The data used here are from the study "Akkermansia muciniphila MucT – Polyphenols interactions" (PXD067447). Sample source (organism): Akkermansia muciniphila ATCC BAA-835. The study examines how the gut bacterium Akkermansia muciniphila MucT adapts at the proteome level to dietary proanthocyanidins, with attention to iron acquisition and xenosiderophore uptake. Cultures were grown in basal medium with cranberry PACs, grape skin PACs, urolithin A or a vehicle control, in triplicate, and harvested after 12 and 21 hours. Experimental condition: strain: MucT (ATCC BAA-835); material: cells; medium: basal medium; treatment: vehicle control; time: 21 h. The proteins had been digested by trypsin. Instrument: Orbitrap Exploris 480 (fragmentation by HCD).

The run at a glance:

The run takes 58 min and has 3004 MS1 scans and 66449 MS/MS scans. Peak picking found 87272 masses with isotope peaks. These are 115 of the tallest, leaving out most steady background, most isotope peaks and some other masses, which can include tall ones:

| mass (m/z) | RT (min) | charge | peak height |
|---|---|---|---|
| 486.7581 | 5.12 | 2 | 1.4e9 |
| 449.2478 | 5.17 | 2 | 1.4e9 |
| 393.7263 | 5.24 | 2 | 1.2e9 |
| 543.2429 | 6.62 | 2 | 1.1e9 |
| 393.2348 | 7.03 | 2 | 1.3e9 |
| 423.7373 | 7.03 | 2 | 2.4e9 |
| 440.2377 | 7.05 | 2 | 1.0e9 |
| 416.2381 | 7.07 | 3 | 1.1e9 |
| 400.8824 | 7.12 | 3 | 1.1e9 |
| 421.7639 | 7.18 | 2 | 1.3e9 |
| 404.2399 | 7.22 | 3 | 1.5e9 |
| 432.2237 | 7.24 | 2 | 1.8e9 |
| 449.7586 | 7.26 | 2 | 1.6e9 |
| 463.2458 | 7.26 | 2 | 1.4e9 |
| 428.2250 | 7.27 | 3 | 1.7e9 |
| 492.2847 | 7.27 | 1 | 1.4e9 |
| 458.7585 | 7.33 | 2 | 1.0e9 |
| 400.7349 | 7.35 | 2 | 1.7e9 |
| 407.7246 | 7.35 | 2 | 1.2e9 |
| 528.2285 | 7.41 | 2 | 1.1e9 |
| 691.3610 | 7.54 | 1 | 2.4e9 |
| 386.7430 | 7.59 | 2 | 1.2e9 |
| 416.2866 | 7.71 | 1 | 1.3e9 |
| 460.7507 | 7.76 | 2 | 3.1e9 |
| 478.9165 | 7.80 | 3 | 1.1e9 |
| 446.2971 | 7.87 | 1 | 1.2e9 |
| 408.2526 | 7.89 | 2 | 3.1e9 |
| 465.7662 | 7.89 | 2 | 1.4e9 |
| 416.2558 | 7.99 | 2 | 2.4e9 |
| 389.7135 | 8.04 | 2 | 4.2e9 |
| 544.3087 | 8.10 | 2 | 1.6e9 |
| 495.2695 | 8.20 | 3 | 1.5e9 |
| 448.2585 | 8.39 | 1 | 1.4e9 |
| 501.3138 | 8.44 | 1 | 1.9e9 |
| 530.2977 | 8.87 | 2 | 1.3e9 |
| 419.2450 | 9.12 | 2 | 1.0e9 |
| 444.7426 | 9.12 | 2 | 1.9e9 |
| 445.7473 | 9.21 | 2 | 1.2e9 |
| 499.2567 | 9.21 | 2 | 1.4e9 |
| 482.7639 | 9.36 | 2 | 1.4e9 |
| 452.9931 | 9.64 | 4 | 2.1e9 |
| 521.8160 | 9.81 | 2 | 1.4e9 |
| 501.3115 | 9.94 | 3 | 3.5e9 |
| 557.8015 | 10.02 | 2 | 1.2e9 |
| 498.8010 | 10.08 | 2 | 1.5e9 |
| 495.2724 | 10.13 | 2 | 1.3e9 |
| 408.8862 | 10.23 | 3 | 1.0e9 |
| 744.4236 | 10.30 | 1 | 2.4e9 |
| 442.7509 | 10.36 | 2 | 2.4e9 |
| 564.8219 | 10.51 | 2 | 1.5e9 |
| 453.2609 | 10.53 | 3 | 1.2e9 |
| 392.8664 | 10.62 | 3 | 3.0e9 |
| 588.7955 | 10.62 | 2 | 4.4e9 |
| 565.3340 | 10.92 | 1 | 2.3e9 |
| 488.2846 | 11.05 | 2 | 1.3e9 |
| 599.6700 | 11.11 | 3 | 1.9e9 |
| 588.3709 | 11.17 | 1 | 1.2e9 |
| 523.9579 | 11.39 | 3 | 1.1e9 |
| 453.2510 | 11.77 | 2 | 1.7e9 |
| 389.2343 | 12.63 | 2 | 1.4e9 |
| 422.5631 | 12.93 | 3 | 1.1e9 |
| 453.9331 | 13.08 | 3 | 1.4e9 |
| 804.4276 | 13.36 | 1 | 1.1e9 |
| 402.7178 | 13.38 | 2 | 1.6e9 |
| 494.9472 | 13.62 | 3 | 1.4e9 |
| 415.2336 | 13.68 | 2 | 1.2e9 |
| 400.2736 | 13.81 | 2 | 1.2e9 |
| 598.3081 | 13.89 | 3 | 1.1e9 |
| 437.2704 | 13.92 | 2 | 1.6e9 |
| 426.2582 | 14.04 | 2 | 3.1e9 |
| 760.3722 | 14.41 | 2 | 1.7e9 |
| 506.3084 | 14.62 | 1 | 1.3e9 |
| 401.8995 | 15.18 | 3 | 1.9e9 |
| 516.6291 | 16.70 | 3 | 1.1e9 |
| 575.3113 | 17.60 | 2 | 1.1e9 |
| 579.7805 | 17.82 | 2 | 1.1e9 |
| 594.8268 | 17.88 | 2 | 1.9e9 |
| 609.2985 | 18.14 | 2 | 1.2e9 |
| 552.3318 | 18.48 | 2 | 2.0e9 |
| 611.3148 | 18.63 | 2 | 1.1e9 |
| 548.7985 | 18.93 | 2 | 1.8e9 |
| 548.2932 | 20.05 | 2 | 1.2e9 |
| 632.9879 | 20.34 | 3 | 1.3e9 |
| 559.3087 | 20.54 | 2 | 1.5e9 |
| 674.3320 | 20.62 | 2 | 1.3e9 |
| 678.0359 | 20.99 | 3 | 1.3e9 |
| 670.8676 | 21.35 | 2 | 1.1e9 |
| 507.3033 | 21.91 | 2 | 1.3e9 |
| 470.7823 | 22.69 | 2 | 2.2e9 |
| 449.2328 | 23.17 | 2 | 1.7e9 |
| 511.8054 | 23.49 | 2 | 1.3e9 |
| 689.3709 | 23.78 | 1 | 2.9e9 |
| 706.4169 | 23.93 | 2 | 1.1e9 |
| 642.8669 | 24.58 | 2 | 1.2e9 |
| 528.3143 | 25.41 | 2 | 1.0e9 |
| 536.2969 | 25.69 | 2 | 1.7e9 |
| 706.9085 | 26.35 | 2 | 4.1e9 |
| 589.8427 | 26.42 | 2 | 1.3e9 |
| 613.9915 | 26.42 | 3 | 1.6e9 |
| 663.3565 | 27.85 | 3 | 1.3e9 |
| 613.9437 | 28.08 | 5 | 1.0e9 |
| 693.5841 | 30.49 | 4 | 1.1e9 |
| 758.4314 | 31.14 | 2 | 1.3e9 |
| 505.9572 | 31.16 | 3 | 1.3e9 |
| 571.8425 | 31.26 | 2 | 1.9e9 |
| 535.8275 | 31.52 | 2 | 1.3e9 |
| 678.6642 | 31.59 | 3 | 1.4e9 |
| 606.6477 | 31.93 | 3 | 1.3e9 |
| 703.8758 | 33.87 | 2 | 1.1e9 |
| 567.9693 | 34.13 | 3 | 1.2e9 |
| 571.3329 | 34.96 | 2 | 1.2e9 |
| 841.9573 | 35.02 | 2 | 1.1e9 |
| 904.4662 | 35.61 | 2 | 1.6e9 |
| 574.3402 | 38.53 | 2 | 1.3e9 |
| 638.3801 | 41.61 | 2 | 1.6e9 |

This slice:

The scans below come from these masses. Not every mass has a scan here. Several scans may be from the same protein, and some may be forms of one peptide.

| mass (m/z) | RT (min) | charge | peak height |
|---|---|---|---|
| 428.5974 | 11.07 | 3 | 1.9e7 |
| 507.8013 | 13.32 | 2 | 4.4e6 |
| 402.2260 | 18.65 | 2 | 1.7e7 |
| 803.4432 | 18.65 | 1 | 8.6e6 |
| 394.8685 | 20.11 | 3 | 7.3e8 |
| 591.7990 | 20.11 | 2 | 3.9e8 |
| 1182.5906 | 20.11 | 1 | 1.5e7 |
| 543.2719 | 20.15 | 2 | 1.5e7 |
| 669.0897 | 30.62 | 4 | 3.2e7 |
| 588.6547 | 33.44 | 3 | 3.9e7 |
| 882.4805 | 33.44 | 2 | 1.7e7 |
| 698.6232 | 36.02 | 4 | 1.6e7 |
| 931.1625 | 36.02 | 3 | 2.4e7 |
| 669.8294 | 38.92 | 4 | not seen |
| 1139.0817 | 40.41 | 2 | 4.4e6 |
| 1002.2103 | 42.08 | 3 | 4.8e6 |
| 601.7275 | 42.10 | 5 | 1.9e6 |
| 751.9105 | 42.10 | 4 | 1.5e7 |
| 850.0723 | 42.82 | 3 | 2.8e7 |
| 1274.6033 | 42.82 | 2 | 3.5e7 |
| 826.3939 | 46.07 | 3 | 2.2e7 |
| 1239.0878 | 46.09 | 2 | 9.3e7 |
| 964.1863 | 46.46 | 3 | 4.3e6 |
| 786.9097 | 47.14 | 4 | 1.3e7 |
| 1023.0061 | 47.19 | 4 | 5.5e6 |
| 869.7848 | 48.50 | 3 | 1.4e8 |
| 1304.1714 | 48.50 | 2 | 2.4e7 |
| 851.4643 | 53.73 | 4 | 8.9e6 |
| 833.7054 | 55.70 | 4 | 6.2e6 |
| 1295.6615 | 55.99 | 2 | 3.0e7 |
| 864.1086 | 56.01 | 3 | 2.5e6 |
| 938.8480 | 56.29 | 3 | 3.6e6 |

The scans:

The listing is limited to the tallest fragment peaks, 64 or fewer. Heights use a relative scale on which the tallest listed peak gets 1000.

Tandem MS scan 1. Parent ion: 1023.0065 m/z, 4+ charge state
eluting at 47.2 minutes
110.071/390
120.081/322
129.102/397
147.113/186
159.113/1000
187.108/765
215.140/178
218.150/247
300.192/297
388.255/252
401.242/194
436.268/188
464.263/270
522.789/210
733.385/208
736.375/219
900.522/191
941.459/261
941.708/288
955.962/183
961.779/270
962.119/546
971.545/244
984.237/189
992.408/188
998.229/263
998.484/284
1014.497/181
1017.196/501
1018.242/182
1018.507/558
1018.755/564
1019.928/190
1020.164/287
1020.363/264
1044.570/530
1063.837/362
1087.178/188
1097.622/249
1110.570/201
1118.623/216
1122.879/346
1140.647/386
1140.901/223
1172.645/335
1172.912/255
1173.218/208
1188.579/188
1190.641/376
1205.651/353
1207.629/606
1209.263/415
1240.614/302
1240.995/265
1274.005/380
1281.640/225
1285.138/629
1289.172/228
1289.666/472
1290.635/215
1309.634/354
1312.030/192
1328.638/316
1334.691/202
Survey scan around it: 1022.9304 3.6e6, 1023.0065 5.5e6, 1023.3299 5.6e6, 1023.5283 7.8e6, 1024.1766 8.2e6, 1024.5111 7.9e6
Identified fragments: 147.113 y(1) +K, 218.150 y(2) +A, 388.255 y(4) +GI, 900.522 y(10), 971.545 y(11) +A, 1118.623 y(12) +F, 1205.651 y(13) +S, 1334.691 y(14) +E, 736.375 y(15)++ +H, 1209.263 y(35)+++, 998.229 y(39)++++, 464.263 b(5), 1309.634 b(25)++, 962.119 b(27)+++ +HE, 1063.837 b(30)+++ +SFA, 1173.218 b(34)+++, 129.102 a(2), 436.268 a(5), 1018.507 precursor-H2O++++, 1018.755 precursor-NH3++++, 110.071 immonium H, 120.081 immonium F, 998.484 y(39)++++ isotope
Possible identities: {"VGLGHGN[Ammonia-loss]LAAM[Oxidation]LLRDETECFCFLAGHESFAAAEGAIGIAK": "speculative"}

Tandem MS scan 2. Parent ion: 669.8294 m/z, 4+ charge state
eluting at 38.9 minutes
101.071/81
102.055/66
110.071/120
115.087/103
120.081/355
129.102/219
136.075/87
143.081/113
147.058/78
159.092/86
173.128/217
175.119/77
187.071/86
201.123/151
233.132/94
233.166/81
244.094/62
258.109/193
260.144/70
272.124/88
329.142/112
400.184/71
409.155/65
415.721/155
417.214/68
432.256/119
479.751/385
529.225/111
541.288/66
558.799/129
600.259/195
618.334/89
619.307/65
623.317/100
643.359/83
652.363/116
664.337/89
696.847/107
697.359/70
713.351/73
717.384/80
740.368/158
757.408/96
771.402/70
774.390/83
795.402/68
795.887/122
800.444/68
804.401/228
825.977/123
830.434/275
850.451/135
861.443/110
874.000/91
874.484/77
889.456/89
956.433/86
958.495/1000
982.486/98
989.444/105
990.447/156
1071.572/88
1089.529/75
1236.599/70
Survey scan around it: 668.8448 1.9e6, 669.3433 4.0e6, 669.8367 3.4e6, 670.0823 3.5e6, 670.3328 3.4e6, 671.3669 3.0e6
Identified fragments: 432.256 y(3) +ERK, 717.384 y(6) +VAD, 861.443 y(8) +GS, 958.495 y(9) +P, 479.751 y(9)++, 1071.572 y(10) +I, 623.317 y(11)++ +C[Propionamide], 696.847 y(12)++ +F, 740.368 y(13)++ +S, 804.401 y(14)++ +Q, 889.456 y(16)++ +GL, 982.486 y(18)++ +GE, 143.081 b(2) +AA, 258.109 b(3) +D, 329.142 b(4) +A, 400.184 b(5) +A, 529.225 b(6) +E, 600.259 b(7) +A, 713.351 b(8) +I, 956.433 b(11) +GEG, 129.102 y(1)-H2O, 795.402 y(14)-H2O++, 795.887 y(14)-NH3++, 115.087 a(2), 187.071 int AD, 244.094 int GEG, 272.124 int AAE, 409.155 int SFC[Propionamide], 101.071 immonium Q, 102.055 immonium E, 120.081 immonium F
Possible identities: {"AADAAEAIGEGLQSFC[Propionamide]IPGSVADERK": "good"}

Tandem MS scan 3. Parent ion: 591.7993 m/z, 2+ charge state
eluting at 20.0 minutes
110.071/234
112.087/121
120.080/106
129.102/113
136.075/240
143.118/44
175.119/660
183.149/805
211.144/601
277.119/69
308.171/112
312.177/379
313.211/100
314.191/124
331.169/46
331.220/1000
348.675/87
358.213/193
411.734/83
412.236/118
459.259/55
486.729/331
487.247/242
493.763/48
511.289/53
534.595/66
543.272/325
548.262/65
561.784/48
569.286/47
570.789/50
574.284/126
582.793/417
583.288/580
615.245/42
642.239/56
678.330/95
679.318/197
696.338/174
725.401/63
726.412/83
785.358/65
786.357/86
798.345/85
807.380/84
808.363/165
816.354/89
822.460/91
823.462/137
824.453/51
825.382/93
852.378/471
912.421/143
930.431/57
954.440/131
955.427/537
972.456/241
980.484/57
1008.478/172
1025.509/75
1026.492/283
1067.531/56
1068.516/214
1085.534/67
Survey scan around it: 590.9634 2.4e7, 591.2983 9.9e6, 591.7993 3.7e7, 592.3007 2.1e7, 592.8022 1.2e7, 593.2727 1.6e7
Identified fragments: 175.119 y(1) +R, 331.220 y(2) +R, 696.338 y(5) +SYD, 348.675 y(5)++, 825.382 y(6) +E, 972.456 y(7) +F, 486.729 y(7)++, 1085.534 y(8) +L, 543.272 y(8)++, 211.144 b(2) +PL, 358.213 b(3) +F, 487.247 b(4) +E, 574.284 b(5) +S, 852.378 b(7) +YD, 1008.478 b(8) +R, 313.211 y(2)-H2O, 314.191 y(2)-NH3, 678.330 y(5)-H2O, 679.318 y(5)-NH3, 807.380 y(6)-H2O, 808.363 y(6)-NH3, 954.440 y(7)-H2O, 955.427 y(7)-NH3, 1067.531 y(8)-H2O, 1068.516 y(8)-NH3, 183.149 a(2), 459.259 a(4), 980.484 a(8), 582.793 precursor-H2O++, 583.288 precursor-NH3++, 277.119 int FE, 112.087 immonium R-NH3, 120.080 immonium F, 136.075 immonium Y
Possible identities: {"PLFESYDRR": "firm"}
Further peaks fit a co-eluting peptide: GLHFNTDYPGKLDHR, charge 3, m/z 590.63; its peaks: 308.171 b(3), 312.177 y(2), 569.286 b(5), 725.401 y(6), 785.358 b(7), 822.460 y(7)

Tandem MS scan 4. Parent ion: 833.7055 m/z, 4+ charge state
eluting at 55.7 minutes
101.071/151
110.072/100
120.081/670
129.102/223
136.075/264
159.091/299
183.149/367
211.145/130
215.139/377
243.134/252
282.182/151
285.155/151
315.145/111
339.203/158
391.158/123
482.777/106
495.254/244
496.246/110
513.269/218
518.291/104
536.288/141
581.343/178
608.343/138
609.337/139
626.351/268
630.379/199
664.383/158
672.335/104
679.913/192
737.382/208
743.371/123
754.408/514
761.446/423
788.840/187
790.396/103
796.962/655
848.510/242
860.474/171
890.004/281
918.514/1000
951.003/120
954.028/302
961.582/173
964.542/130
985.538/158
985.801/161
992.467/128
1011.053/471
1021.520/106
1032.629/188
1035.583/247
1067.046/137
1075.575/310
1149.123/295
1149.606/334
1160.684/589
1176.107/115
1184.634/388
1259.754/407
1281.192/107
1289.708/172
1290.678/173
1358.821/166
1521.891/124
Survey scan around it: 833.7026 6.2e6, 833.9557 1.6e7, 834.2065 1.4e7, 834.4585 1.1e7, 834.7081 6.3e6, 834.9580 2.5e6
Identified fragments: 536.288 y(5), 664.383 y(6) +K, 848.510 y(8) +AI, 961.582 y(9) +I, 1032.629 y(10) +A, 1160.684 y(12) +GA, 1259.754 y(13) +V, 630.379 y(13)++, 1358.821 y(14) +V, 679.913 y(14)++, 1521.891 y(15) +Y, 761.446 y(15)++, 796.962 y(16)++ +A, 890.004 y(17)++ +W, 918.514 y(18)++ +G, 954.028 y(19)++ +A, 1011.053 y(20)++ +N, 1075.575 y(21)++ +E, 1149.123 y(22)++ +F, 1184.634 y(23)++ +A, 1289.708 y(25)++ +PI, 243.134 b(2) +EI, 513.269 b(5) +VNG, 626.351 b(6) +I, 754.408 b(7) +Q, 964.542 b(9) +PI, 1035.583 b(10) +A, 129.102 y(1)-H2O, 1176.107 y(23)-NH3++, 1281.192 y(25)-NH3++, 495.254 b(5)-H2O, 496.246 b(5)-NH3, 608.343 b(6)-H2O, 737.382 b(7)-NH3, 215.139 a(2), 183.149 int PI-CO, 211.145 int PI, 282.182 int PIA, 285.155 int NGI, 315.145 int AGW, 339.203 int IQP, 672.335 int PIAFEN, 101.071 immonium Q, 120.081 immonium F, 136.075 immonium Y, 159.091 immonium W
Possible identities: {"EIVNGIQPIAFENAGWAYVVGAAIAIKKGCTK": "firm"}

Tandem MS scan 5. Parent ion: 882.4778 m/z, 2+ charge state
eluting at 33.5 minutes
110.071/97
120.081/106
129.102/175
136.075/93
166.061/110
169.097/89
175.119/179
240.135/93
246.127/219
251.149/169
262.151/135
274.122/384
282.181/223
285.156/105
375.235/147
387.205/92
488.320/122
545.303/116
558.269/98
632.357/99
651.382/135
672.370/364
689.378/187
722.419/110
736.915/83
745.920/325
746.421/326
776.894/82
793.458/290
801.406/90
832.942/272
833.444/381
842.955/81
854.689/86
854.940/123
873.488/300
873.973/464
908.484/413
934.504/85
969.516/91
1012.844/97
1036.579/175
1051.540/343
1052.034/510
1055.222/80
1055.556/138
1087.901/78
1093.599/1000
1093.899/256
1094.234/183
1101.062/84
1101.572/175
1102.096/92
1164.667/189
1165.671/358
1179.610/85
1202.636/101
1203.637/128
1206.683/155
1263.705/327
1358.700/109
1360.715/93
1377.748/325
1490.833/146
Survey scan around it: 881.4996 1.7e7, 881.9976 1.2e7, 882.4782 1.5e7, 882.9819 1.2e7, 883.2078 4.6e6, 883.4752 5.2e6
Identified fragments: 175.119 y(1) +R, 262.151 y(2) +S, 375.235 y(3) +I, 488.320 y(4) +I, 651.382 y(5) +Y, 722.419 y(6) +A, 793.458 y(7) +A, 908.484 y(8) +D, 1036.579 y(9) +K, 1093.599 y(10) +G, 1206.683 y(11) +L, 1263.705 y(12) +G, 632.357 y(12)++, 1377.748 y(13) +N, 689.378 y(13)++, 1490.833 y(14) +L, 745.920 y(14)++, 832.942 y(15)++ +C[Propionamide], 274.122 b(2) +VC[Propionamide], 387.205 b(3) +L, 558.269 b(5) +NG, 1360.715 y(13)-NH3, 736.915 y(14)-H2O++, 246.127 a(2), 285.156 int LNG, 136.075 immonium Y, 746.421 y(14)++ isotope, 833.444 y(15)++ isotope
Possible identities: {"VC[Propionamide]LNGLGKDAAYIISR": "good"}

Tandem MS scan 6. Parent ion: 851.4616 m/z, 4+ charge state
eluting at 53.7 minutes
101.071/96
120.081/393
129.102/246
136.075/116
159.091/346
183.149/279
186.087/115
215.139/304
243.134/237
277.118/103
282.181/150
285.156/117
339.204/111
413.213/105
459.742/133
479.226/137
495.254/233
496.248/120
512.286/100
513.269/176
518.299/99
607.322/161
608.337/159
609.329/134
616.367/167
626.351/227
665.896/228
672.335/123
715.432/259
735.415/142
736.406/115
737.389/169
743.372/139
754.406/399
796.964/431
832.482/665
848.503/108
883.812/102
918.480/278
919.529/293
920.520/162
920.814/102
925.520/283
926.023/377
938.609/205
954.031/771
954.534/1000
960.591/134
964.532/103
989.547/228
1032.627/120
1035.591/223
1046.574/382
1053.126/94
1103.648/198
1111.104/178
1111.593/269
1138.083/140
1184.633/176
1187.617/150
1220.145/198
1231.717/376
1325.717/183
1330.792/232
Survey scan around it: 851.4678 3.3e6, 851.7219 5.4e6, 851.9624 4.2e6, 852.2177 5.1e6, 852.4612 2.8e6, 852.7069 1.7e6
Compared with scan 4, the neutral mass is about 71.02 Da heavier. Recurring here: that scan's b(2), b(5), b(6), b(7), b(9) and b(10). Shifted by that mass: scan 4's y(5) to 607.322, y(6) to 735.415, y(8) to 919.529, y(9) to 1032.627, y(10) to 1103.648.
Identified fragments: 479.226 y(4), 607.322 y(5) +K, 735.415 y(6) +K, 848.503 y(7) +I, 919.529 y(8) +A, 1032.627 y(9) +I, 1103.648 y(10) +A, 1231.717 y(12) +GA, 616.367 y(12)++, 1330.792 y(13) +V, 665.896 y(13)++, 715.432 y(14)++ +V, 796.964 y(15)++ +Y, 832.482 y(16)++ +A, 925.520 y(17)++ +W, 954.031 y(18)++ +G, 989.547 y(19)++ +A, 1046.574 y(20)++ +N, 1111.104 y(21)++ +E, 1184.633 y(22)++ +F, 1220.145 y(23)++ +A, 883.812 y(25)+++ +PI, 243.134 b(2) +EI, 513.269 b(5) +VNG, 626.351 b(6) +I, 754.406 b(7) +Q, 964.532 b(9) +PI, 1035.591 b(10) +A, 129.102 y(1)-H2O, 495.254 b(5)-H2O, 496.248 b(5)-NH3, 608.337 b(6)-H2O, 609.329 b(6)-NH3, 736.406 b(7)-H2O, 737.389 b(7)-NH3, 215.139 a(2), 186.087 int NA, 277.118 int FE, 282.181 int PIA, 285.156 int NGI, 339.204 int IQP, 413.213 int NGIQ, 672.335 int PIAFEN, 101.071 immonium Q, 120.081 immonium F, 136.075 immonium Y, 159.091 immonium W, 926.023 y(17)++ isotope, 954.534 y(18)++ isotope
Possible identities: {"EIVNGIQPIAFENAGWAYVVGAAIAIKKGC[Propionamide]TK": "fair"}

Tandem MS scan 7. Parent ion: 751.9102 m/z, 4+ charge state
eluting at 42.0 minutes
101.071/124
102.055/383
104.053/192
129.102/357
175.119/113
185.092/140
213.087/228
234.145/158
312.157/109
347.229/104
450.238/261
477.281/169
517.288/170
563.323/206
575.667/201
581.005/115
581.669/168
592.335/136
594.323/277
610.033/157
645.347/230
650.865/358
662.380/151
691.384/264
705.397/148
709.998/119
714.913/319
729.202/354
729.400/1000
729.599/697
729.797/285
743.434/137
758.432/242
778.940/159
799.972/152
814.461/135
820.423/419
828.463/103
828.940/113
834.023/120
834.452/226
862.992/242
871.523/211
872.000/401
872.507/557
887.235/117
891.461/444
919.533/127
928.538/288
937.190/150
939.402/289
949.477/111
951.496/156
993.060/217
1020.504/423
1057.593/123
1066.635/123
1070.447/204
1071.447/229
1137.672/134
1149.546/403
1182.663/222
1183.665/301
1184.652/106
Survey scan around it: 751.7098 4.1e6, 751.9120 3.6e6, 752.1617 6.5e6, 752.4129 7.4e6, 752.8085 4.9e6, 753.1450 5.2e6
Identified fragments: 234.145 y(2) +SK, 347.229 y(3) +L, 450.238 y(4) +C, 563.323 y(5) +L, 691.384 y(6) +Q, 820.423 y(7) +E, 891.461 y(8) +A, 1020.504 y(9) +E, 1149.546 y(10) +E, 477.281 b(8)++, 1066.635 b(9) +L, 1137.672 b(10) +A, 714.913 b(12)++ +KY, 743.434 b(13)++ +G, 799.972 b(14)++ +I, 872.000 b(16)++ +GS, 581.669 b(16)+++, 928.538 b(17)++ +I, 993.060 b(18)++ +E, 662.380 b(18)+++, 1057.593 b(19)++ +E, 705.397 b(19)+++, 129.102 y(1)-H2O, 862.992 b(16)-H2O++, 919.533 b(17)-H2O++, 101.071 immonium Q, 102.055 immonium E, 872.507 b(16)++ isotope
Possible identities: {"RIKQINEALAKYGIGSIEEAEQLCLSK": "firm"}
Further peaks fit a co-eluting peptide: HVLDSEEEMPDVLIQGWVR, charge 3, m/z 751.38; its peaks: 175.119 y(1), 517.288 y(4), 645.347 y(5), 758.432 y(6), 939.402 b(8), 1070.447 b(9), 1182.663 y(10)

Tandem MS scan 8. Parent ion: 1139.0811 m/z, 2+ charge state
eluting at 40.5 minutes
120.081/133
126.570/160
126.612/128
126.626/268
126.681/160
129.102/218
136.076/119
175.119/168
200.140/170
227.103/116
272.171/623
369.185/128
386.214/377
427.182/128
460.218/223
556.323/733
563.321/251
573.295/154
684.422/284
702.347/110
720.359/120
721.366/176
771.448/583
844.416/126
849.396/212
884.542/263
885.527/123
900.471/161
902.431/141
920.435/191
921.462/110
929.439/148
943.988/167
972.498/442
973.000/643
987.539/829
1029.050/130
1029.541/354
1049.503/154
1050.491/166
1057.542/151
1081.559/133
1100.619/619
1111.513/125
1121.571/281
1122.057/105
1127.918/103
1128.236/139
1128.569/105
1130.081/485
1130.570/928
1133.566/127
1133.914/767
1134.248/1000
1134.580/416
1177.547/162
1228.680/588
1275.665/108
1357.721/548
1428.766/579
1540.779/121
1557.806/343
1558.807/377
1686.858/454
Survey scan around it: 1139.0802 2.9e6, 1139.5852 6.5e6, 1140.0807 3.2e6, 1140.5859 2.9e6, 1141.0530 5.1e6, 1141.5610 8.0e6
Identified fragments: 175.119 y(1) +R, 272.171 y(2) +P, 386.214 y(3) +N, 556.323 y(5) +GI, 684.422 y(6) +K, 771.448 y(7) +S, 884.542 y(8) +L, 987.539 y(9) +C, 1100.619 y(10) +L, 1228.680 y(11) +Q, 1357.721 y(12) +E, 1428.766 y(13) +A, 1557.806 y(14) +E, 1686.858 y(15) +E, 900.471 y(16)++ +I, 943.988 y(17)++ +S, 972.498 y(18)++ +G, 1029.050 y(19)++ +I, 1057.542 y(20)++ +G, 720.359 b(7), 849.396 b(8) +E, 920.435 b(9) +A, 1177.547 b(11) +EQ, 369.185 y(3)-NH3, 1540.779 y(14)-NH3, 460.218 b(5)-H2O, 573.295 b(6)-H2O, 702.347 b(7)-H2O, 902.431 b(9)-H2O, 1130.081 precursor-H2O++, 1130.570 precursor-NH3++, 136.076 immonium Y, 973.000 y(18)++ isotope, 1558.807 y(14) isotope
Possible identities: {"YGIGSIEEAEQLCLSKGINPR": "firm"}

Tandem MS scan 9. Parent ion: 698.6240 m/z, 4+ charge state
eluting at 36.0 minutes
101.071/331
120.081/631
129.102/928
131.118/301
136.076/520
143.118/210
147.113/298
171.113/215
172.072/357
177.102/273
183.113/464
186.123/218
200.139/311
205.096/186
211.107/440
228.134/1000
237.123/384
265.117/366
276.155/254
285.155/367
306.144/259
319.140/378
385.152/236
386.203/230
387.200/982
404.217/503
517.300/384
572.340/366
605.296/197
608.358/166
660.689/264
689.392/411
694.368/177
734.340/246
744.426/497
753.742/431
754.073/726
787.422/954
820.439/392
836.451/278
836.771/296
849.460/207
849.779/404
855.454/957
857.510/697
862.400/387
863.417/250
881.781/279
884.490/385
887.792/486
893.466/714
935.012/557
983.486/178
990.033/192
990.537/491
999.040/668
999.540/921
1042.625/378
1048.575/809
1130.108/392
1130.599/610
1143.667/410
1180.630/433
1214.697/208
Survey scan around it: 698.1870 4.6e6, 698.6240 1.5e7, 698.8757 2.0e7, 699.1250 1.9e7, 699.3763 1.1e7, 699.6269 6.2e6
Identified fragments: 147.113 y(1) +K, 276.155 y(2) +E, 404.217 y(3) +Q, 517.300 y(4) +I, 744.426 y(6) +NI, 857.510 y(7) +L, 1042.625 y(9) +GK, 1143.667 y(10) +T, 572.340 y(10)++, 689.392 y(12)++ +YA, 820.439 y(14)++ +FD, 884.490 y(15)++ +K, 935.012 y(16)++ +T, 999.040 y(17)++ +Q, 1048.575 y(18)++ +V, 1130.108 y(19)++ +Y, 753.742 y(19)+++, 1180.630 y(20)++ +T, 787.422 y(20)+++, 836.451 y(21)+++ +F, 855.454 y(22)+++ +G, 893.466 y(23)+++ +N, 228.134 b(2) +IN, 285.155 b(3) +G, 129.102 y(1)-H2O, 386.203 y(3)-H2O, 990.033 y(17)-H2O++, 990.537 y(17)-NH3++, 211.107 b(2)-NH3, 200.139 a(2), 694.368 precursor-NH3++++, 172.072 int NG, 177.102 int GF-CO, 186.123 int GK, 205.096 int GF, 237.123 int TY-CO, 265.117 int TY, 306.144 int GFT, 319.140 int NGF, 101.071 immonium Q, 120.081 immonium F, 136.076 immonium Y, 754.073 y(19)+++ isotope, 999.540 y(17)++ isotope
Possible identities: {"INGFTYVQTKFDYATGKLNIIQEK": "firm"}

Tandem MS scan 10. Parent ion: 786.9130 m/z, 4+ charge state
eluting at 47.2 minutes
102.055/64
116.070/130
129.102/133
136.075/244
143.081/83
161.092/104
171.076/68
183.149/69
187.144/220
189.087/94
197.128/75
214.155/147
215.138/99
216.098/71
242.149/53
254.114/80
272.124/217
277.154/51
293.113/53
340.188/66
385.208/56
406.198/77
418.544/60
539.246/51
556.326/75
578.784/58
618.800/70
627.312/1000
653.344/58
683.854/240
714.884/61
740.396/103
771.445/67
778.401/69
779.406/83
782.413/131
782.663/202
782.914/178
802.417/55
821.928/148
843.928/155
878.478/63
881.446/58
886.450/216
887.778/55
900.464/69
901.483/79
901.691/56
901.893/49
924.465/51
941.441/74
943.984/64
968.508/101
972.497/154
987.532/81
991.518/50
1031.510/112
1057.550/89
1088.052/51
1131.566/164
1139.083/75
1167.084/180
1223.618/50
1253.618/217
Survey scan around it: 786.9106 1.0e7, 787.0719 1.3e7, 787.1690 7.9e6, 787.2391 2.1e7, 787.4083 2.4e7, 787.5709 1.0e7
Compared with scan 8, the neutral mass is about 867.48 Da heavier. The peaks in common include scan 8's y(5), y(7), y(9), y(16)++, y(17)++, y(18)++ and y(20)++.
Identified fragments: 556.326 y(5), 771.445 y(7) +SK, 987.532 y(9) +CL, 714.884 y(13)++, 779.406 y(14)++ +E, 843.928 y(15)++ +E, 900.464 y(16)++ +I, 943.984 y(17)++ +S, 972.497 y(18)++ +G, 1057.550 y(20)++ +GI, 1139.083 y(21)++ +Y, 802.417 y(22)+++ +K, 968.508 y(27)+++, 242.149 b(2) +QI, 740.396 b(7), 539.246 b(5)-NH3, 214.155 a(2), 782.413 precursor-H2O++++, 782.663 precursor-NH3++++, 385.208 int EALA, 102.055 immonium E, 136.075 immonium Y, 782.914 precursor-NH3++++ isotope
Possible identities: {"QINEALAKYGIGSIEEAEQLCLSKGINPR": "good"}

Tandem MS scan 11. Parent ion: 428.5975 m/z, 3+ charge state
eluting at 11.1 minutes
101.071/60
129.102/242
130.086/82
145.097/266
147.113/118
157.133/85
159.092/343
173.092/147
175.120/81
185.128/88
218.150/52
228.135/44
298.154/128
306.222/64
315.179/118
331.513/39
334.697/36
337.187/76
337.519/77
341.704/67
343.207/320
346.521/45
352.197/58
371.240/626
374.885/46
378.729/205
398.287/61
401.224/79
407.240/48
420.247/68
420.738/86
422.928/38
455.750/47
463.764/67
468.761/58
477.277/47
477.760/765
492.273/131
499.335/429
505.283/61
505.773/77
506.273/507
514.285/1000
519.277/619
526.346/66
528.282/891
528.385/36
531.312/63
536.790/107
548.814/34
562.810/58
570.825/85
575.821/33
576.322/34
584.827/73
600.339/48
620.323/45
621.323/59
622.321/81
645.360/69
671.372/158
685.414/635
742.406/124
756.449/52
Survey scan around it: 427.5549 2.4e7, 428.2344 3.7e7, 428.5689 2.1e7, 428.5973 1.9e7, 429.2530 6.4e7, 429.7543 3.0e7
Identified fragments: 147.113 y(1) +K, 218.150 y(2) +A, 531.312 y(5) +EAL, 645.360 y(6) +N, 398.287 b(3) +RIK, 526.346 b(4) +Q, 477.277 b(8)++, 129.102 y(1)-H2O, 130.086 y(1)-NH3, 514.285 y(5)-NH3, 468.761 b(8)-NH3++, 101.071 immonium Q
Possible identities: {"RIKQINEALAK": "firm"}
Further peaks fit a co-eluting peptide: TAWKPVR, charge 2, m/z 429.25; its peaks: 173.092 b(2), 175.120 y(1), 371.240 y(3), 499.335 y(4), 685.414 y(5), 756.449 y(6)

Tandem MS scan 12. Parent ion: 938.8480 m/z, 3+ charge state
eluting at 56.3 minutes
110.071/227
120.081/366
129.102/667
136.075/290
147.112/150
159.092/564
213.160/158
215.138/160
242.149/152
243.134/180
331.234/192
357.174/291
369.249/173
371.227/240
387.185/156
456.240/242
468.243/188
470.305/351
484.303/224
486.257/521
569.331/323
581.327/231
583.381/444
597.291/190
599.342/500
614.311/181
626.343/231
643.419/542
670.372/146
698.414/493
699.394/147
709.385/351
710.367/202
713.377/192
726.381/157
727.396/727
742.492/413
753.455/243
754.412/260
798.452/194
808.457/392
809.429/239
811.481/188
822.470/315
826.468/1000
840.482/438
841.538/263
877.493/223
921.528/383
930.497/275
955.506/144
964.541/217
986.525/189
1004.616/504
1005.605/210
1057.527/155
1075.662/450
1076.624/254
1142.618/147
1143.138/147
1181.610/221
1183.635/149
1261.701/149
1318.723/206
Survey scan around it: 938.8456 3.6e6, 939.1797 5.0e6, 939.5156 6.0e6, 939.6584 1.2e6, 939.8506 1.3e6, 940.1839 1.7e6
Relative to scan 4, this peptide measures about 517.27 Da lighter. Recurring here: scan 4's b(2), b(6), b(7) and b(9). Moved by the same mass: that scan's y(6) to 147.112 (y(1) here), y(8) to 331.234 (y(3) here), y(12) to 643.419 (y(7) here), y(13) to 742.492 (y(8) here), y(14) to 841.538 (y(9) here).
Identified fragments: 147.112 y(1) +K, 331.234 y(3) +AI, 643.419 y(7), 742.492 y(8) +V, 841.538 y(9) +V, 1004.616 y(10) +Y, 1075.662 y(11) +A, 243.134 b(2) +EI, 456.240 b(4) +VN, 626.343 b(6) +GI, 754.412 b(7) +Q, 964.541 b(9) +PI, 129.102 y(1)-H2O, 1142.618 y(22)-H2O++, 1143.138 y(22)-NH3++, 215.138 a(2), 369.249 int AIAI, 120.081 immonium F, 136.075 immonium Y, 159.092 immonium W
Possible identities: {"EIVNGIQPIAFENAGWAYVVGAAIAIK": "good"}

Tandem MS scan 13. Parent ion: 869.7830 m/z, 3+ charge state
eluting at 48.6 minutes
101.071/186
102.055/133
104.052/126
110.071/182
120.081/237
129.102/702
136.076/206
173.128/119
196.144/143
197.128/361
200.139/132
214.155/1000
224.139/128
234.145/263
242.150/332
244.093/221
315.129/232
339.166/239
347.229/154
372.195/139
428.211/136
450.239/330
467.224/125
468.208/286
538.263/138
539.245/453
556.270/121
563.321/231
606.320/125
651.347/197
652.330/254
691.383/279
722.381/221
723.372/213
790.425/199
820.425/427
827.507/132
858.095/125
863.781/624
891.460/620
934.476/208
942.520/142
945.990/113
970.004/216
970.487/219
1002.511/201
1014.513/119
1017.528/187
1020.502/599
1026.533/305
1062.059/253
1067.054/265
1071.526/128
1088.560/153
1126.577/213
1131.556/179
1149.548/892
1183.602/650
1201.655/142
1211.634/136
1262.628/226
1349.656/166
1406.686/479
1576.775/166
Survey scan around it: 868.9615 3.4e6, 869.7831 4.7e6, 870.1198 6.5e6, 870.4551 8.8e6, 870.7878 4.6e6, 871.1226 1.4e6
Compared with scan 7, this peptide measures about 397.28 Da lighter. Recurring here: scan 7's y(3), y(4), y(5), y(6), y(7), y(8), y(9) and y(10).
Identified fragments: 234.145 y(2) +SK, 347.229 y(3) +L, 450.239 y(4) +C, 563.321 y(5) +L, 691.383 y(6) +Q, 820.425 y(7) +E, 891.460 y(8) +A, 1020.502 y(9) +E, 1149.548 y(10) +E, 1262.628 y(11) +I, 1349.656 y(12) +S, 1406.686 y(13) +G, 1576.775 y(15) +GI, 934.476 y(17)++ +KY, 970.004 y(18)++ +A, 1026.533 y(19)++ +L, 1062.059 y(20)++ +A, 1126.577 y(21)++ +E, 1183.602 y(22)++ +N, 242.150 b(2) +QI, 556.270 b(5) +NEA, 1088.560 b(10), 1201.655 b(11) +I, 129.102 y(1)-H2O, 1017.528 y(19)-H2O++, 224.139 b(2)-H2O, 339.166 b(3)-NH3, 467.224 b(4)-H2O, 468.208 b(4)-NH3, 538.263 b(5)-H2O, 539.245 b(5)-NH3, 651.347 b(6)-H2O, 652.330 b(6)-NH3, 722.381 b(7)-H2O, 723.372 b(7)-NH3, 1014.513 b(9)-NH3, 101.071 a(1), 214.155 a(2), 863.781 precursor-H2O+++, 200.139 int AK, 244.093 int NE, 315.129 int NEA, 428.211 int INEA, 102.055 immonium E, 136.076 immonium Y
Possible identities: {"QINEALAKYGIGSIEEAEQLCLSK": "firm"}

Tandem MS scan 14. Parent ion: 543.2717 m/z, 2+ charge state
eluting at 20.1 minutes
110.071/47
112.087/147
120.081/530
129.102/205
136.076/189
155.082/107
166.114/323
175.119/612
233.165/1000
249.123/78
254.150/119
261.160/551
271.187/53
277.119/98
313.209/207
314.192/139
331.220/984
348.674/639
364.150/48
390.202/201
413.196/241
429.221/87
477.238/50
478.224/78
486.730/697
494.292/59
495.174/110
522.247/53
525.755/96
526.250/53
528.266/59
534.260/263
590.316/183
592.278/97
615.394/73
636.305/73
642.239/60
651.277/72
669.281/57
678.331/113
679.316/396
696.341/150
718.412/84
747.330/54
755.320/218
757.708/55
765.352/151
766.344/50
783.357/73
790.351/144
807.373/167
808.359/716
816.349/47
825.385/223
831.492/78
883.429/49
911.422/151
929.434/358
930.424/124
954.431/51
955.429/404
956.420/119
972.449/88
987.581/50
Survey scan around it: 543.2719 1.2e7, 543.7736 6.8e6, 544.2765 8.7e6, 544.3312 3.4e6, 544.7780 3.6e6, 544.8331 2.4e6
Against scan 3, this peptide measures about 97.06 Da lighter. The peaks in common include scan 3's y(1), y(2), y(5), y(5)++, y(6), y(7) and y(7)++. Moved by the same mass: scan 3's b(3) to 261.160 (b(2) here), b(4) to 390.202 (b(3) here), b(5) to 477.238 (b(4) here), b(7) to 755.320 (b(6) here), b(8) to 911.422 (b(7) here).
Identified fragments: 175.119 y(1) +R, 331.220 y(2) +R, 696.341 y(5) +SYD, 348.674 y(5)++, 825.385 y(6) +E, 413.196 y(6)++, 972.449 y(7) +F, 486.730 y(7)++, 261.160 b(2) +LF, 390.202 b(3) +E, 477.238 b(4) +S, 755.320 b(6) +YD, 911.422 b(7) +R, 313.209 y(2)-H2O, 314.192 y(2)-NH3, 429.221 y(3)-NH3, 592.278 y(4)-NH3, 678.331 y(5)-H2O, 679.316 y(5)-NH3, 807.373 y(6)-H2O, 808.359 y(6)-NH3, 955.429 y(7)-NH3, 233.165 a(2), 883.429 a(7), 249.123 int FE-CO, 277.119 int FE, 364.150 int FES, 495.174 int ESYD, 112.087 immonium R-NH3, 120.081 immonium F, 136.076 immonium Y
Possible identities: {"LFESYDRR": "firm"}

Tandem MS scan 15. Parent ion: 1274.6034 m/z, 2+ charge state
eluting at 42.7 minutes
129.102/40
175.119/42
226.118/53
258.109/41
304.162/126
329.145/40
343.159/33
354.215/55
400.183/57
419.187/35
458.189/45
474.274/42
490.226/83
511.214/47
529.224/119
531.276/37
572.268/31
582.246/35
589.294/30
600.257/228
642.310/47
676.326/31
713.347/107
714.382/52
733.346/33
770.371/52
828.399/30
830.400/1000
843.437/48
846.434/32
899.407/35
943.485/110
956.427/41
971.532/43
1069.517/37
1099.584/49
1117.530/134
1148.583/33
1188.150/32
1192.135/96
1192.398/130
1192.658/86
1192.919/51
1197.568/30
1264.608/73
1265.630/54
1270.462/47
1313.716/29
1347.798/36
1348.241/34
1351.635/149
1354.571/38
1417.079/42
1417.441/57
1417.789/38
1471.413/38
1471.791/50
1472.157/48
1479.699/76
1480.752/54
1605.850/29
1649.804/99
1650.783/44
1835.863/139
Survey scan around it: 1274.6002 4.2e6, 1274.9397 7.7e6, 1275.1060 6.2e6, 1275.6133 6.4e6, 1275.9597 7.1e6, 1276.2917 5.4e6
Against scan 2, this peptide measures about 128.10 Da lighter. Recurring here: scan 2's b(3), b(4), b(5), b(6), b(7), b(8) and b(11). Shifted by that mass: scan 2's y(3) to 304.162 (y(2) here), y(6) to 589.294 (y(5) here), y(8) to 733.346 (y(7) here), y(9) to 830.400 (y(8) here), y(10) to 943.485 (y(9) here).
Identified fragments: 175.119 y(1) +R, 304.162 y(2) +E, 419.187 y(3) +D, 490.226 y(4) +A, 589.294 y(5) +V, 676.326 y(6) +S, 733.346 y(7) +G, 830.400 y(8) +P, 943.485 y(9) +I, 1117.530 y(10) +C[Propionamide], 1264.608 y(11) +F, 1351.635 y(12) +S, 1479.699 y(13) +Q, 1649.804 y(15) +GL, 1835.863 y(17) +GE, 258.109 b(3) +AAD, 329.145 b(4) +A, 400.183 b(5) +A, 529.224 b(6) +E, 600.257 b(7) +A, 713.347 b(8) +I, 770.371 b(9) +G, 899.407 b(10) +E, 956.427 b(11) +G, 1069.517 b(12) +L, 1197.568 b(13) +Q, 572.268 y(5)-NH3, 511.214 b(6)-H2O, 582.246 b(7)-H2O, 343.159 int AAEA
Possible identities: {"AADAAEAIGEGLQSFC[Propionamide]IPGSVADER": "good"}

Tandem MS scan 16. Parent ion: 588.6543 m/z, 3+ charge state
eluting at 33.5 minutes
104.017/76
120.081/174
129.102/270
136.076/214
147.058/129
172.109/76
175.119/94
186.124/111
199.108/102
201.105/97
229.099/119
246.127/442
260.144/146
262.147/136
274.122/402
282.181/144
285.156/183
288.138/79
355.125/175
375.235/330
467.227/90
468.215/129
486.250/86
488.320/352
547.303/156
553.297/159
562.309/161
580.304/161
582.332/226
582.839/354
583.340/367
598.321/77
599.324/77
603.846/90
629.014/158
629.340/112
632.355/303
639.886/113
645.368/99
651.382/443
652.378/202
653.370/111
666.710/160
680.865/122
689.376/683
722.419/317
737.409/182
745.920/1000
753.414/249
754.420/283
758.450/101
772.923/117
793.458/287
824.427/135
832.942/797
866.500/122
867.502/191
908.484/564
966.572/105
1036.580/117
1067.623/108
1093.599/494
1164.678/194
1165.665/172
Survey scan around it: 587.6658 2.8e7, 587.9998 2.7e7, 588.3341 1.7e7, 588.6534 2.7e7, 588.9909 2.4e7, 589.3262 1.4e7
The same neutral mass as scan 5, in a different charge state and at about the same time. The peaks in common include that scan's y(7), y(8), y(9), y(10), y(12)++, y(13)++, y(14)++ and y(15)++.
Identified fragments: 175.119 y(1) +R, 262.147 y(2) +S, 375.235 y(3) +I, 488.320 y(4) +I, 651.382 y(5) +Y, 722.419 y(6) +A, 793.458 y(7) +A, 908.484 y(8) +D, 1036.580 y(9) +K, 1093.599 y(10) +G, 547.303 y(10)++, 603.846 y(11)++ +L, 632.355 y(12)++ +G, 689.376 y(13)++ +N, 745.920 y(14)++ +L, 832.942 y(15)++ +C[Propionamide], 274.122 b(2) +VC[Propionamide], 486.250 b(9)++, 680.865 y(13)-NH3++, 737.409 y(14)-NH3++, 824.427 y(15)-NH3++, 246.127 a(2), 186.124 int GK, 260.144 int C[Propionamide]L-CO, 285.156 int LNG, 288.138 int C[Propionamide]L, 136.076 immonium Y
Possible identities: {"VC[Propionamide]LNGLGKDAAYIISR": "good"}

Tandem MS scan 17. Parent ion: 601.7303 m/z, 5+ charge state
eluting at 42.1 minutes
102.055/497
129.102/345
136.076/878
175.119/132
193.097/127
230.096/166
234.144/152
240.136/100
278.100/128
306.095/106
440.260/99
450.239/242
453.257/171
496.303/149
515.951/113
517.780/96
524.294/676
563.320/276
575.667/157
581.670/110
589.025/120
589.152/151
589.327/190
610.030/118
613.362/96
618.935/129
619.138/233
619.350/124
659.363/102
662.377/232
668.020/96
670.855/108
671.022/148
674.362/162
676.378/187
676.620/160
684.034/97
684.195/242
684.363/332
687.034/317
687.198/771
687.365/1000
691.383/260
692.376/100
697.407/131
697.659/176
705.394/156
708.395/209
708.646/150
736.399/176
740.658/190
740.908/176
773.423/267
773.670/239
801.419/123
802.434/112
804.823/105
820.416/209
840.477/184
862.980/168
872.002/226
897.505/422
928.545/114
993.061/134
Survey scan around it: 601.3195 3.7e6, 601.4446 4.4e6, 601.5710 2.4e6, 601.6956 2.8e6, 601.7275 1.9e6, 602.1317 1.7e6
The same neutral mass as scan 7, in a different charge state and at about the same time. Recurring here: that scan's b(18)++, b(18)+++, b(19)+++, y(2), y(4), y(5), y(6) and y(7).
Identified fragments: 234.144 y(2) +SK, 450.239 y(4) +CL, 563.320 y(5) +L, 691.383 y(6) +Q, 820.416 y(7) +E, 872.002 b(16)++, 581.670 b(16)+++, 928.545 b(17)++ +I, 993.061 b(18)++ +E, 662.377 b(18)+++, 705.394 b(19)+++ +E, 129.102 y(1)-H2O, 674.362 y(6)-NH3, 102.055 immonium E, 136.076 immonium Y
Possible identities: {"RIKQINEALAKYGIGSIEEAEQLCLSK": "good"}

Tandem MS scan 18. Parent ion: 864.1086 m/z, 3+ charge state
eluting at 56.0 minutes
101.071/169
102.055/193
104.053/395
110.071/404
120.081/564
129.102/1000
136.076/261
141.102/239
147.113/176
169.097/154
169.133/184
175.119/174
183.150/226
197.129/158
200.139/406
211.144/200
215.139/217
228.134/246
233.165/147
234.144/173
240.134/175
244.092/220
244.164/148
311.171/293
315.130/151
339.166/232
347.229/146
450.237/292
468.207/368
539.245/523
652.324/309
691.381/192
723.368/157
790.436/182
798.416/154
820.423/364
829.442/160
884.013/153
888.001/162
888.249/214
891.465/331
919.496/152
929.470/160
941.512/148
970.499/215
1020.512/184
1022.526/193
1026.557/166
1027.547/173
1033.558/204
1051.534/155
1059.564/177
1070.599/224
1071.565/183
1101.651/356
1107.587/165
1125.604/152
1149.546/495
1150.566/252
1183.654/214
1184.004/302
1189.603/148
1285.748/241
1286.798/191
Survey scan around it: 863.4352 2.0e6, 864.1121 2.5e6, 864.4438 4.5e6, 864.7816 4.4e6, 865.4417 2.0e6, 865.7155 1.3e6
Relative to scan 13, this peptide measures about 17.02 Da lighter. The peaks in common include scan 13's y(2), y(3), y(4), y(6), y(7), y(8), y(9) and y(10). Shifted by that mass: that scan's b(5) to 539.245.
Identified fragments: 147.113 y(1) +K, 234.144 y(2) +S, 347.229 y(3) +L, 450.237 y(4) +C, 691.381 y(6) +QL, 820.423 y(7) +E, 891.465 y(8) +A, 1020.512 y(9) +E, 1149.546 y(10) +E, 339.166 b(3) +[Gln->pyro-Glu]-QIN, 468.207 b(4) +E, 539.245 b(5) +A, 652.324 b(6) +L, 723.368 b(7) +A, 129.102 y(1)-H2O, 197.129 a(2), 311.171 a(3), 228.134 int GIG, 315.130 int NEA, 101.071 immonium Q, 102.055 immonium E, 136.076 immonium Y
Possible identities: {"[Gln->pyro-Glu]-QINEALAKYGIGSIEEAEQLCLSK": "firm"}

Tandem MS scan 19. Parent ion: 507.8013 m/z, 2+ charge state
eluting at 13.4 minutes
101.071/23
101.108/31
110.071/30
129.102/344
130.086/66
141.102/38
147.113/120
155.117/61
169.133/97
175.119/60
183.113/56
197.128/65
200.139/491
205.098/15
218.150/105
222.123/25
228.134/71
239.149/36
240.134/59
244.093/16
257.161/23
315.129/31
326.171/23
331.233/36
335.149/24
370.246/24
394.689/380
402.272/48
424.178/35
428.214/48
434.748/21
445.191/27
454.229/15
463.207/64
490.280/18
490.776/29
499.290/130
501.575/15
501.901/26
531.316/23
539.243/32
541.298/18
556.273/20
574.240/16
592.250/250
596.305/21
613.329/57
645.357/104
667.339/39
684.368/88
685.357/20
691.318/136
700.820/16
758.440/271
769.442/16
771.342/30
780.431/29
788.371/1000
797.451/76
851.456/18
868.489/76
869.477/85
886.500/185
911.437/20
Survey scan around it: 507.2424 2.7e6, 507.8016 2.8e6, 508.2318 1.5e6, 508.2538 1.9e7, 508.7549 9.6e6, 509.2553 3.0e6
Against scan 11, this peptide measures about 269.18 Da lighter. The peaks in common include that scan's y(1), y(2), y(5) and y(6). Moved by the same mass: scan 11's b(4) to 257.161 (b(2) here).
Identified fragments: 147.113 y(1) +K, 218.150 y(2) +A, 331.233 y(3) +L, 402.272 y(4) +A, 531.316 y(5) +E, 645.357 y(6) +N, 758.440 y(7) +I, 886.500 y(8) +Q, 257.161 b(2) +KQ, 370.246 b(3) +I, 613.329 b(5) +NE, 684.368 b(6) +A, 797.451 b(7) +L, 868.489 b(8) +A, 434.748 b(8)++, 129.102 y(1)-H2O, 130.086 y(1)-NH3, 200.139 y(2)-H2O, 869.477 y(8)-NH3, 239.149 b(2)-H2O, 240.134 b(2)-NH3, 596.305 b(5)-NH3, 667.339 b(6)-NH3, 780.431 b(7)-NH3, 851.456 b(8)-NH3, 101.108 a(1), 499.290 precursor-NH3++, 315.129 int NEA, 428.214 int INEA, 101.071 immonium Q
Possible identities: {"KQINEALAK": "firm"}

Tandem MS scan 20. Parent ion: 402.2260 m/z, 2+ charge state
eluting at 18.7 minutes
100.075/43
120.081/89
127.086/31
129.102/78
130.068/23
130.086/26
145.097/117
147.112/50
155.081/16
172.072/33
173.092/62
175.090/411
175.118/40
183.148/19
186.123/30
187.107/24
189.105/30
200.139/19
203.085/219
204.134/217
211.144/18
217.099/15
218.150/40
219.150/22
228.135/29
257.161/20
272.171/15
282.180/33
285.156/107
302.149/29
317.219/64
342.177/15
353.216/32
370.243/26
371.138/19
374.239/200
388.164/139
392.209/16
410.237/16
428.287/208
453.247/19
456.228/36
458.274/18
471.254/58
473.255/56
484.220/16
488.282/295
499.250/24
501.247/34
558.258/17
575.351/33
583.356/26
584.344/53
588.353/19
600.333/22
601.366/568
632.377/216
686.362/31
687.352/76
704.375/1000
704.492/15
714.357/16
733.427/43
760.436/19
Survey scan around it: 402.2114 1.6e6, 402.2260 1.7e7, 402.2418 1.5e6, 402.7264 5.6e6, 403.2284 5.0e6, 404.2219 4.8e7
Identified fragments: 147.112 y(1) +K, 204.134 y(2) +G, 317.219 y(3) +L, 374.239 y(4) +G, 488.282 y(5) +N, 601.366 y(6) +L, 704.375 y(7) +C, 203.085 b(2) +VC, 129.102 y(1)-H2O, 130.086 y(1)-NH3, 186.123 y(2)-H2O, 187.107 y(2)-NH3, 471.254 y(5)-NH3, 584.344 y(6)-NH3, 687.352 y(7)-NH3, 175.090 a(2), 172.072 int NG, 189.105 int CL-CO, 200.139 int LN-CO, 217.099 int CL, 228.135 int LN, 285.156 int LNG, 342.177 int NGLG, 388.164 int CLNG
Possible identities: {"VCLNGLGK": "firm"}
Further peaks fit a co-eluting peptide: ATGFPIAK, charge 2, m/z 402.73; its peaks: 173.092 b(2), 218.150 y(2), 428.287 y(4), 575.351 y(5), 632.377 y(6), 733.427 y(7)

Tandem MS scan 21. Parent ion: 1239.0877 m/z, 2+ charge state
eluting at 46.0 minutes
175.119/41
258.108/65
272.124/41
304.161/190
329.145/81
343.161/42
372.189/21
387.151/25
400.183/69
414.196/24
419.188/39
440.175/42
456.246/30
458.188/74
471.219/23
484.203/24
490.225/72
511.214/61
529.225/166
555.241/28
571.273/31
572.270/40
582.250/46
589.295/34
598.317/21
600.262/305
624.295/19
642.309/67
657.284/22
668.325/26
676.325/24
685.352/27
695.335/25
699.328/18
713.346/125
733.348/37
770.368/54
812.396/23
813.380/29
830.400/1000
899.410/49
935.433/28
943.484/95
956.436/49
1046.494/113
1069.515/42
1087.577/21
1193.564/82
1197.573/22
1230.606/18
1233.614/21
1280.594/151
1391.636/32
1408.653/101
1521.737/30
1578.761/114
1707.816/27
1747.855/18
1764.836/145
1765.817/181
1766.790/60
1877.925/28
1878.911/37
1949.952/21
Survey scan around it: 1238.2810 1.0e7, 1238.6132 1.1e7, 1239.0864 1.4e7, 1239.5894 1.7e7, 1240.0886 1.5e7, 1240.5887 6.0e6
Against scan 15, this peptide measures about 71.03 Da lighter. Recurring here: scan 15's y(2), y(3), y(4), y(5), y(6), y(7), y(8) and y(9). Shifted by that mass: scan 15's y(10) to 1046.494, y(11) to 1193.564, y(12) to 1280.594, y(13) to 1408.653, y(15) to 1578.761.
Identified fragments: 175.119 y(1) +R, 304.161 y(2) +E, 419.188 y(3) +D, 490.225 y(4) +A, 589.295 y(5) +V, 676.325 y(6) +S, 733.348 y(7) +G, 830.400 y(8) +P, 943.484 y(9) +I, 1046.494 y(10) +C, 1193.564 y(11) +F, 1280.594 y(12) +S, 1408.653 y(13) +Q, 1521.737 y(14) +L, 1578.761 y(15) +G, 1764.836 y(17) +GE, 258.108 b(3) +AAD, 329.145 b(4) +A, 400.183 b(5) +A, 529.225 b(6) +E, 600.262 b(7) +A, 713.346 b(8) +I, 770.368 b(9) +G, 899.410 b(10) +E, 956.436 b(11) +G, 1069.515 b(12) +L, 1197.573 b(13) +Q, 572.270 y(5)-NH3, 812.396 y(8)-H2O, 813.380 y(8)-NH3, 1391.636 y(13)-NH3, 511.214 b(6)-H2O, 582.250 b(7)-H2O, 695.335 b(8)-H2O, 372.189 a(5), 685.352 a(8), 272.124 int AAE, 343.161 int AAEA, 387.151 int DAAE
Possible identities: {"AADAAEAIGEGLQSFCIPGSVADER": "firm"}

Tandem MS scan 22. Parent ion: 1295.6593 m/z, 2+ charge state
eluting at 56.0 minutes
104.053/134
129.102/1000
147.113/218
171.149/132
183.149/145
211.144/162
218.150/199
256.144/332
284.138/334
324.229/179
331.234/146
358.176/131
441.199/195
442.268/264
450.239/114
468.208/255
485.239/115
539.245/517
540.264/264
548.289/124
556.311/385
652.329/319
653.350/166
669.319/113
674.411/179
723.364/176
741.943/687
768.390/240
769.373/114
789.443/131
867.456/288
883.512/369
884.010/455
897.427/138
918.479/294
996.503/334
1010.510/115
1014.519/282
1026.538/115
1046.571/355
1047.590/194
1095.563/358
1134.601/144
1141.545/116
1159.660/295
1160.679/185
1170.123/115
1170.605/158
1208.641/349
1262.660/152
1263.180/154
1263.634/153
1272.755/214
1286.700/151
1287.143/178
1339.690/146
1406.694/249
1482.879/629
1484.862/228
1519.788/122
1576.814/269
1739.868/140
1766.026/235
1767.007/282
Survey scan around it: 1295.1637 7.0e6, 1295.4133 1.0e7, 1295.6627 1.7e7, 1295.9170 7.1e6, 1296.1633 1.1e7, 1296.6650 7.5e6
The same neutral mass as scan 18, at another charge and at about the same time. Shared peaks include scan 18's b(4), b(5), b(6), b(7), y(1) and y(4).
Identified fragments: 147.113 y(1) +K, 450.239 y(4) +CLS, 1406.694 y(13), 1519.788 y(14) +I, 1576.814 y(15) +G, 1739.868 y(16) +Y, 1026.538 y(19)++ +LAK, 468.208 b(4), 539.245 b(5) +A, 652.329 b(6) +L, 723.364 b(7) +A, 1014.519 b(9) +KY, 129.102 y(1)-H2O, 996.503 b(9)-H2O, 1287.143 precursor-NH3++
Possible identities: {"[Gln->pyro-Glu]-QINEALAKYGIGSIEEAEQLCLSK": "good"}

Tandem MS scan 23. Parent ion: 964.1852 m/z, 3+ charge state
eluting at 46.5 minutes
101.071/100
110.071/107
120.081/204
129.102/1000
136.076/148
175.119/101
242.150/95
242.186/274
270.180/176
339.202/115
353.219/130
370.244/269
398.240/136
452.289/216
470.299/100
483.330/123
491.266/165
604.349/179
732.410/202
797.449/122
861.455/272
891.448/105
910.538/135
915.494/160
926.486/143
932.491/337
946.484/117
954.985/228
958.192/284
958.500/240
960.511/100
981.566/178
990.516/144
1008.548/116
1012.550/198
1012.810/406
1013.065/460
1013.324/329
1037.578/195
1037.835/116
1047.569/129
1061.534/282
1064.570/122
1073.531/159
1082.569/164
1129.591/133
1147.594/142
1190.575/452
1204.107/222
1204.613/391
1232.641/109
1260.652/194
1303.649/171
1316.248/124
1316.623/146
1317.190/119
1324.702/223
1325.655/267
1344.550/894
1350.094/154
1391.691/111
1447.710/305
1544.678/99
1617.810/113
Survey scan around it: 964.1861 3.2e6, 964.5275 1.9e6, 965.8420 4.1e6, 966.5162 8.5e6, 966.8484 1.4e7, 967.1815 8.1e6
Identified fragments: 1391.691 y(12), 891.448 y(16)++, 1147.594 y(21)++, 1204.613 y(22)++ +N, 926.486 y(25)+++ +KQI, 242.186 b(2) +IK, 370.244 b(3) +Q, 483.330 b(4) +I, 797.449 b(7) +NEA, 910.538 b(8) +L, 981.566 b(9) +A, 946.484 y(17)-H2O++, 353.219 b(3)-NH3, 958.192 precursor-H2O+++, 958.500 precursor-NH3+++, 101.071 immonium Q, 136.076 immonium Y
Possible identities: {"IKQINEALAKYGIGSIEEAEQLCLSK[Acetyl]": "tentative", "IKQINEALAK[Acetyl]YGIGSIEEAEQLCLSK": "speculative"}

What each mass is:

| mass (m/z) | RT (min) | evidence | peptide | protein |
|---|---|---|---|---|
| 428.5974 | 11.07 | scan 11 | RIKQINEALAK | GGGtGRT protein (B2UNK1) |
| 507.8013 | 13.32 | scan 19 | KQINEALAK | GGGtGRT protein (B2UNK1) |
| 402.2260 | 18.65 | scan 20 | VCLNGLGK | GGGtGRT protein (B2UNK1) |
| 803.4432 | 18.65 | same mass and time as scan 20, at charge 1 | VCLNGLGK | GGGtGRT protein (B2UNK1) |
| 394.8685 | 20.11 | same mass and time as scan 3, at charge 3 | PLFESYDRR | GGGtGRT protein (B2UNK1) |
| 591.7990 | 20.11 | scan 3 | PLFESYDRR | GGGtGRT protein (B2UNK1) |
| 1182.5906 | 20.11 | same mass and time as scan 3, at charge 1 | PLFESYDRR | GGGtGRT protein (B2UNK1) |
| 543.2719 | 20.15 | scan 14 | LFESYDRR | GGGtGRT protein (B2UNK1) |
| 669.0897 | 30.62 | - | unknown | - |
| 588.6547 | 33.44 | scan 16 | VC[Propionamide]LNGLGKDAAYIISR | GGGtGRT protein (B2UNK1) |
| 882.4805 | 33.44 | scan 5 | VC[Propionamide]LNGLGKDAAYIISR | GGGtGRT protein (B2UNK1) |
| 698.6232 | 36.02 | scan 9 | INGFTYVQTKFDYATGKLNIIQEK | GGGtGRT protein (B2UNK1) |
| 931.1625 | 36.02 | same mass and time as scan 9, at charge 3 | INGFTYVQTKFDYATGKLNIIQEK | GGGtGRT protein (B2UNK1) |
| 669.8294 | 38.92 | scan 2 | AADAAEAIGEGLQSFC[Propionamide]IPGSVADERK | GGGtGRT protein (B2UNK1) |
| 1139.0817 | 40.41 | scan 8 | YGIGSIEEAEQLCLSKGINPR | GGGtGRT protein (B2UNK1) |
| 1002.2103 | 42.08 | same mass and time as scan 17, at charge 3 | RIKQINEALAKYGIGSIEEAEQLCLSK | GGGtGRT protein (B2UNK1) |
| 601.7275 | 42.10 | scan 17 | RIKQINEALAKYGIGSIEEAEQLCLSK | GGGtGRT protein (B2UNK1) |
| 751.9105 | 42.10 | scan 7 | RIKQINEALAKYGIGSIEEAEQLCLSK | GGGtGRT protein (B2UNK1) |
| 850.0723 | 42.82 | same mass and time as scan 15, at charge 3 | AADAAEAIGEGLQSFC[Propionamide]IPGSVADER | GGGtGRT protein (B2UNK1) |
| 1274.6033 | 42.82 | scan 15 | AADAAEAIGEGLQSFC[Propionamide]IPGSVADER | GGGtGRT protein (B2UNK1) |
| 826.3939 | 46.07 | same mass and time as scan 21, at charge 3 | AADAAEAIGEGLQSFCIPGSVADER | GGGtGRT protein (B2UNK1) |
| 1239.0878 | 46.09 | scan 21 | AADAAEAIGEGLQSFCIPGSVADER | GGGtGRT protein (B2UNK1) |
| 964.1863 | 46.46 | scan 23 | IKQINEALAKYGIGSIEEAEQLCLSK[Acetyl] (only a guess) | GGGtGRT protein (B2UNK1), if the peptide is right |
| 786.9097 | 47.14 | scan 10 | QINEALAKYGIGSIEEAEQLCLSKGINPR | GGGtGRT protein (B2UNK1) |
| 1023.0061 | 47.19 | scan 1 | VGLGHGN[Ammonia-loss]LAAM[Oxidation]LLRDETECFCFLAGHESFAAAEGAIGIAK (only a guess) | GGGtGRT protein (B2UNK1), if the peptide is right |
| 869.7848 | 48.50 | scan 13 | QINEALAKYGIGSIEEAEQLCLSK | GGGtGRT protein (B2UNK1) |
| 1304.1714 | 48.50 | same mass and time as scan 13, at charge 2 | QINEALAKYGIGSIEEAEQLCLSK | GGGtGRT protein (B2UNK1) |
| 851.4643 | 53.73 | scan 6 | EIVNGIQPIAFENAGWAYVVGAAIAIKKGC[Propionamide]TK (uncertain) | GGGtGRT protein (B2UNK1), if the peptide is right |
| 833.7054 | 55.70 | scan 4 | EIVNGIQPIAFENAGWAYVVGAAIAIKKGCTK | GGGtGRT protein (B2UNK1) |
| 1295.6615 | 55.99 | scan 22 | [Gln->pyro-Glu]-QINEALAKYGIGSIEEAEQLCLSK | GGGtGRT protein (B2UNK1) |
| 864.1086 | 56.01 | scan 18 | [Gln->pyro-Glu]-QINEALAKYGIGSIEEAEQLCLSK | GGGtGRT protein (B2UNK1) |
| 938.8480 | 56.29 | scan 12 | EIVNGIQPIAFENAGWAYVVGAAIAIK | GGGtGRT protein (B2UNK1) |

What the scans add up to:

- Scans 2, 3, 4, 5, 7, 8, 9, 10, 11, 12, 13, 14, 15, 16, 17, 18, 19, 20, 21 and 22: 15 peptides of GGGtGRT protein (Amuc_1903, B2UNK1). These scans cover residues 2-99 and 151-190 of its 335 residues. Scans 1, 6 and 23 may belong here too.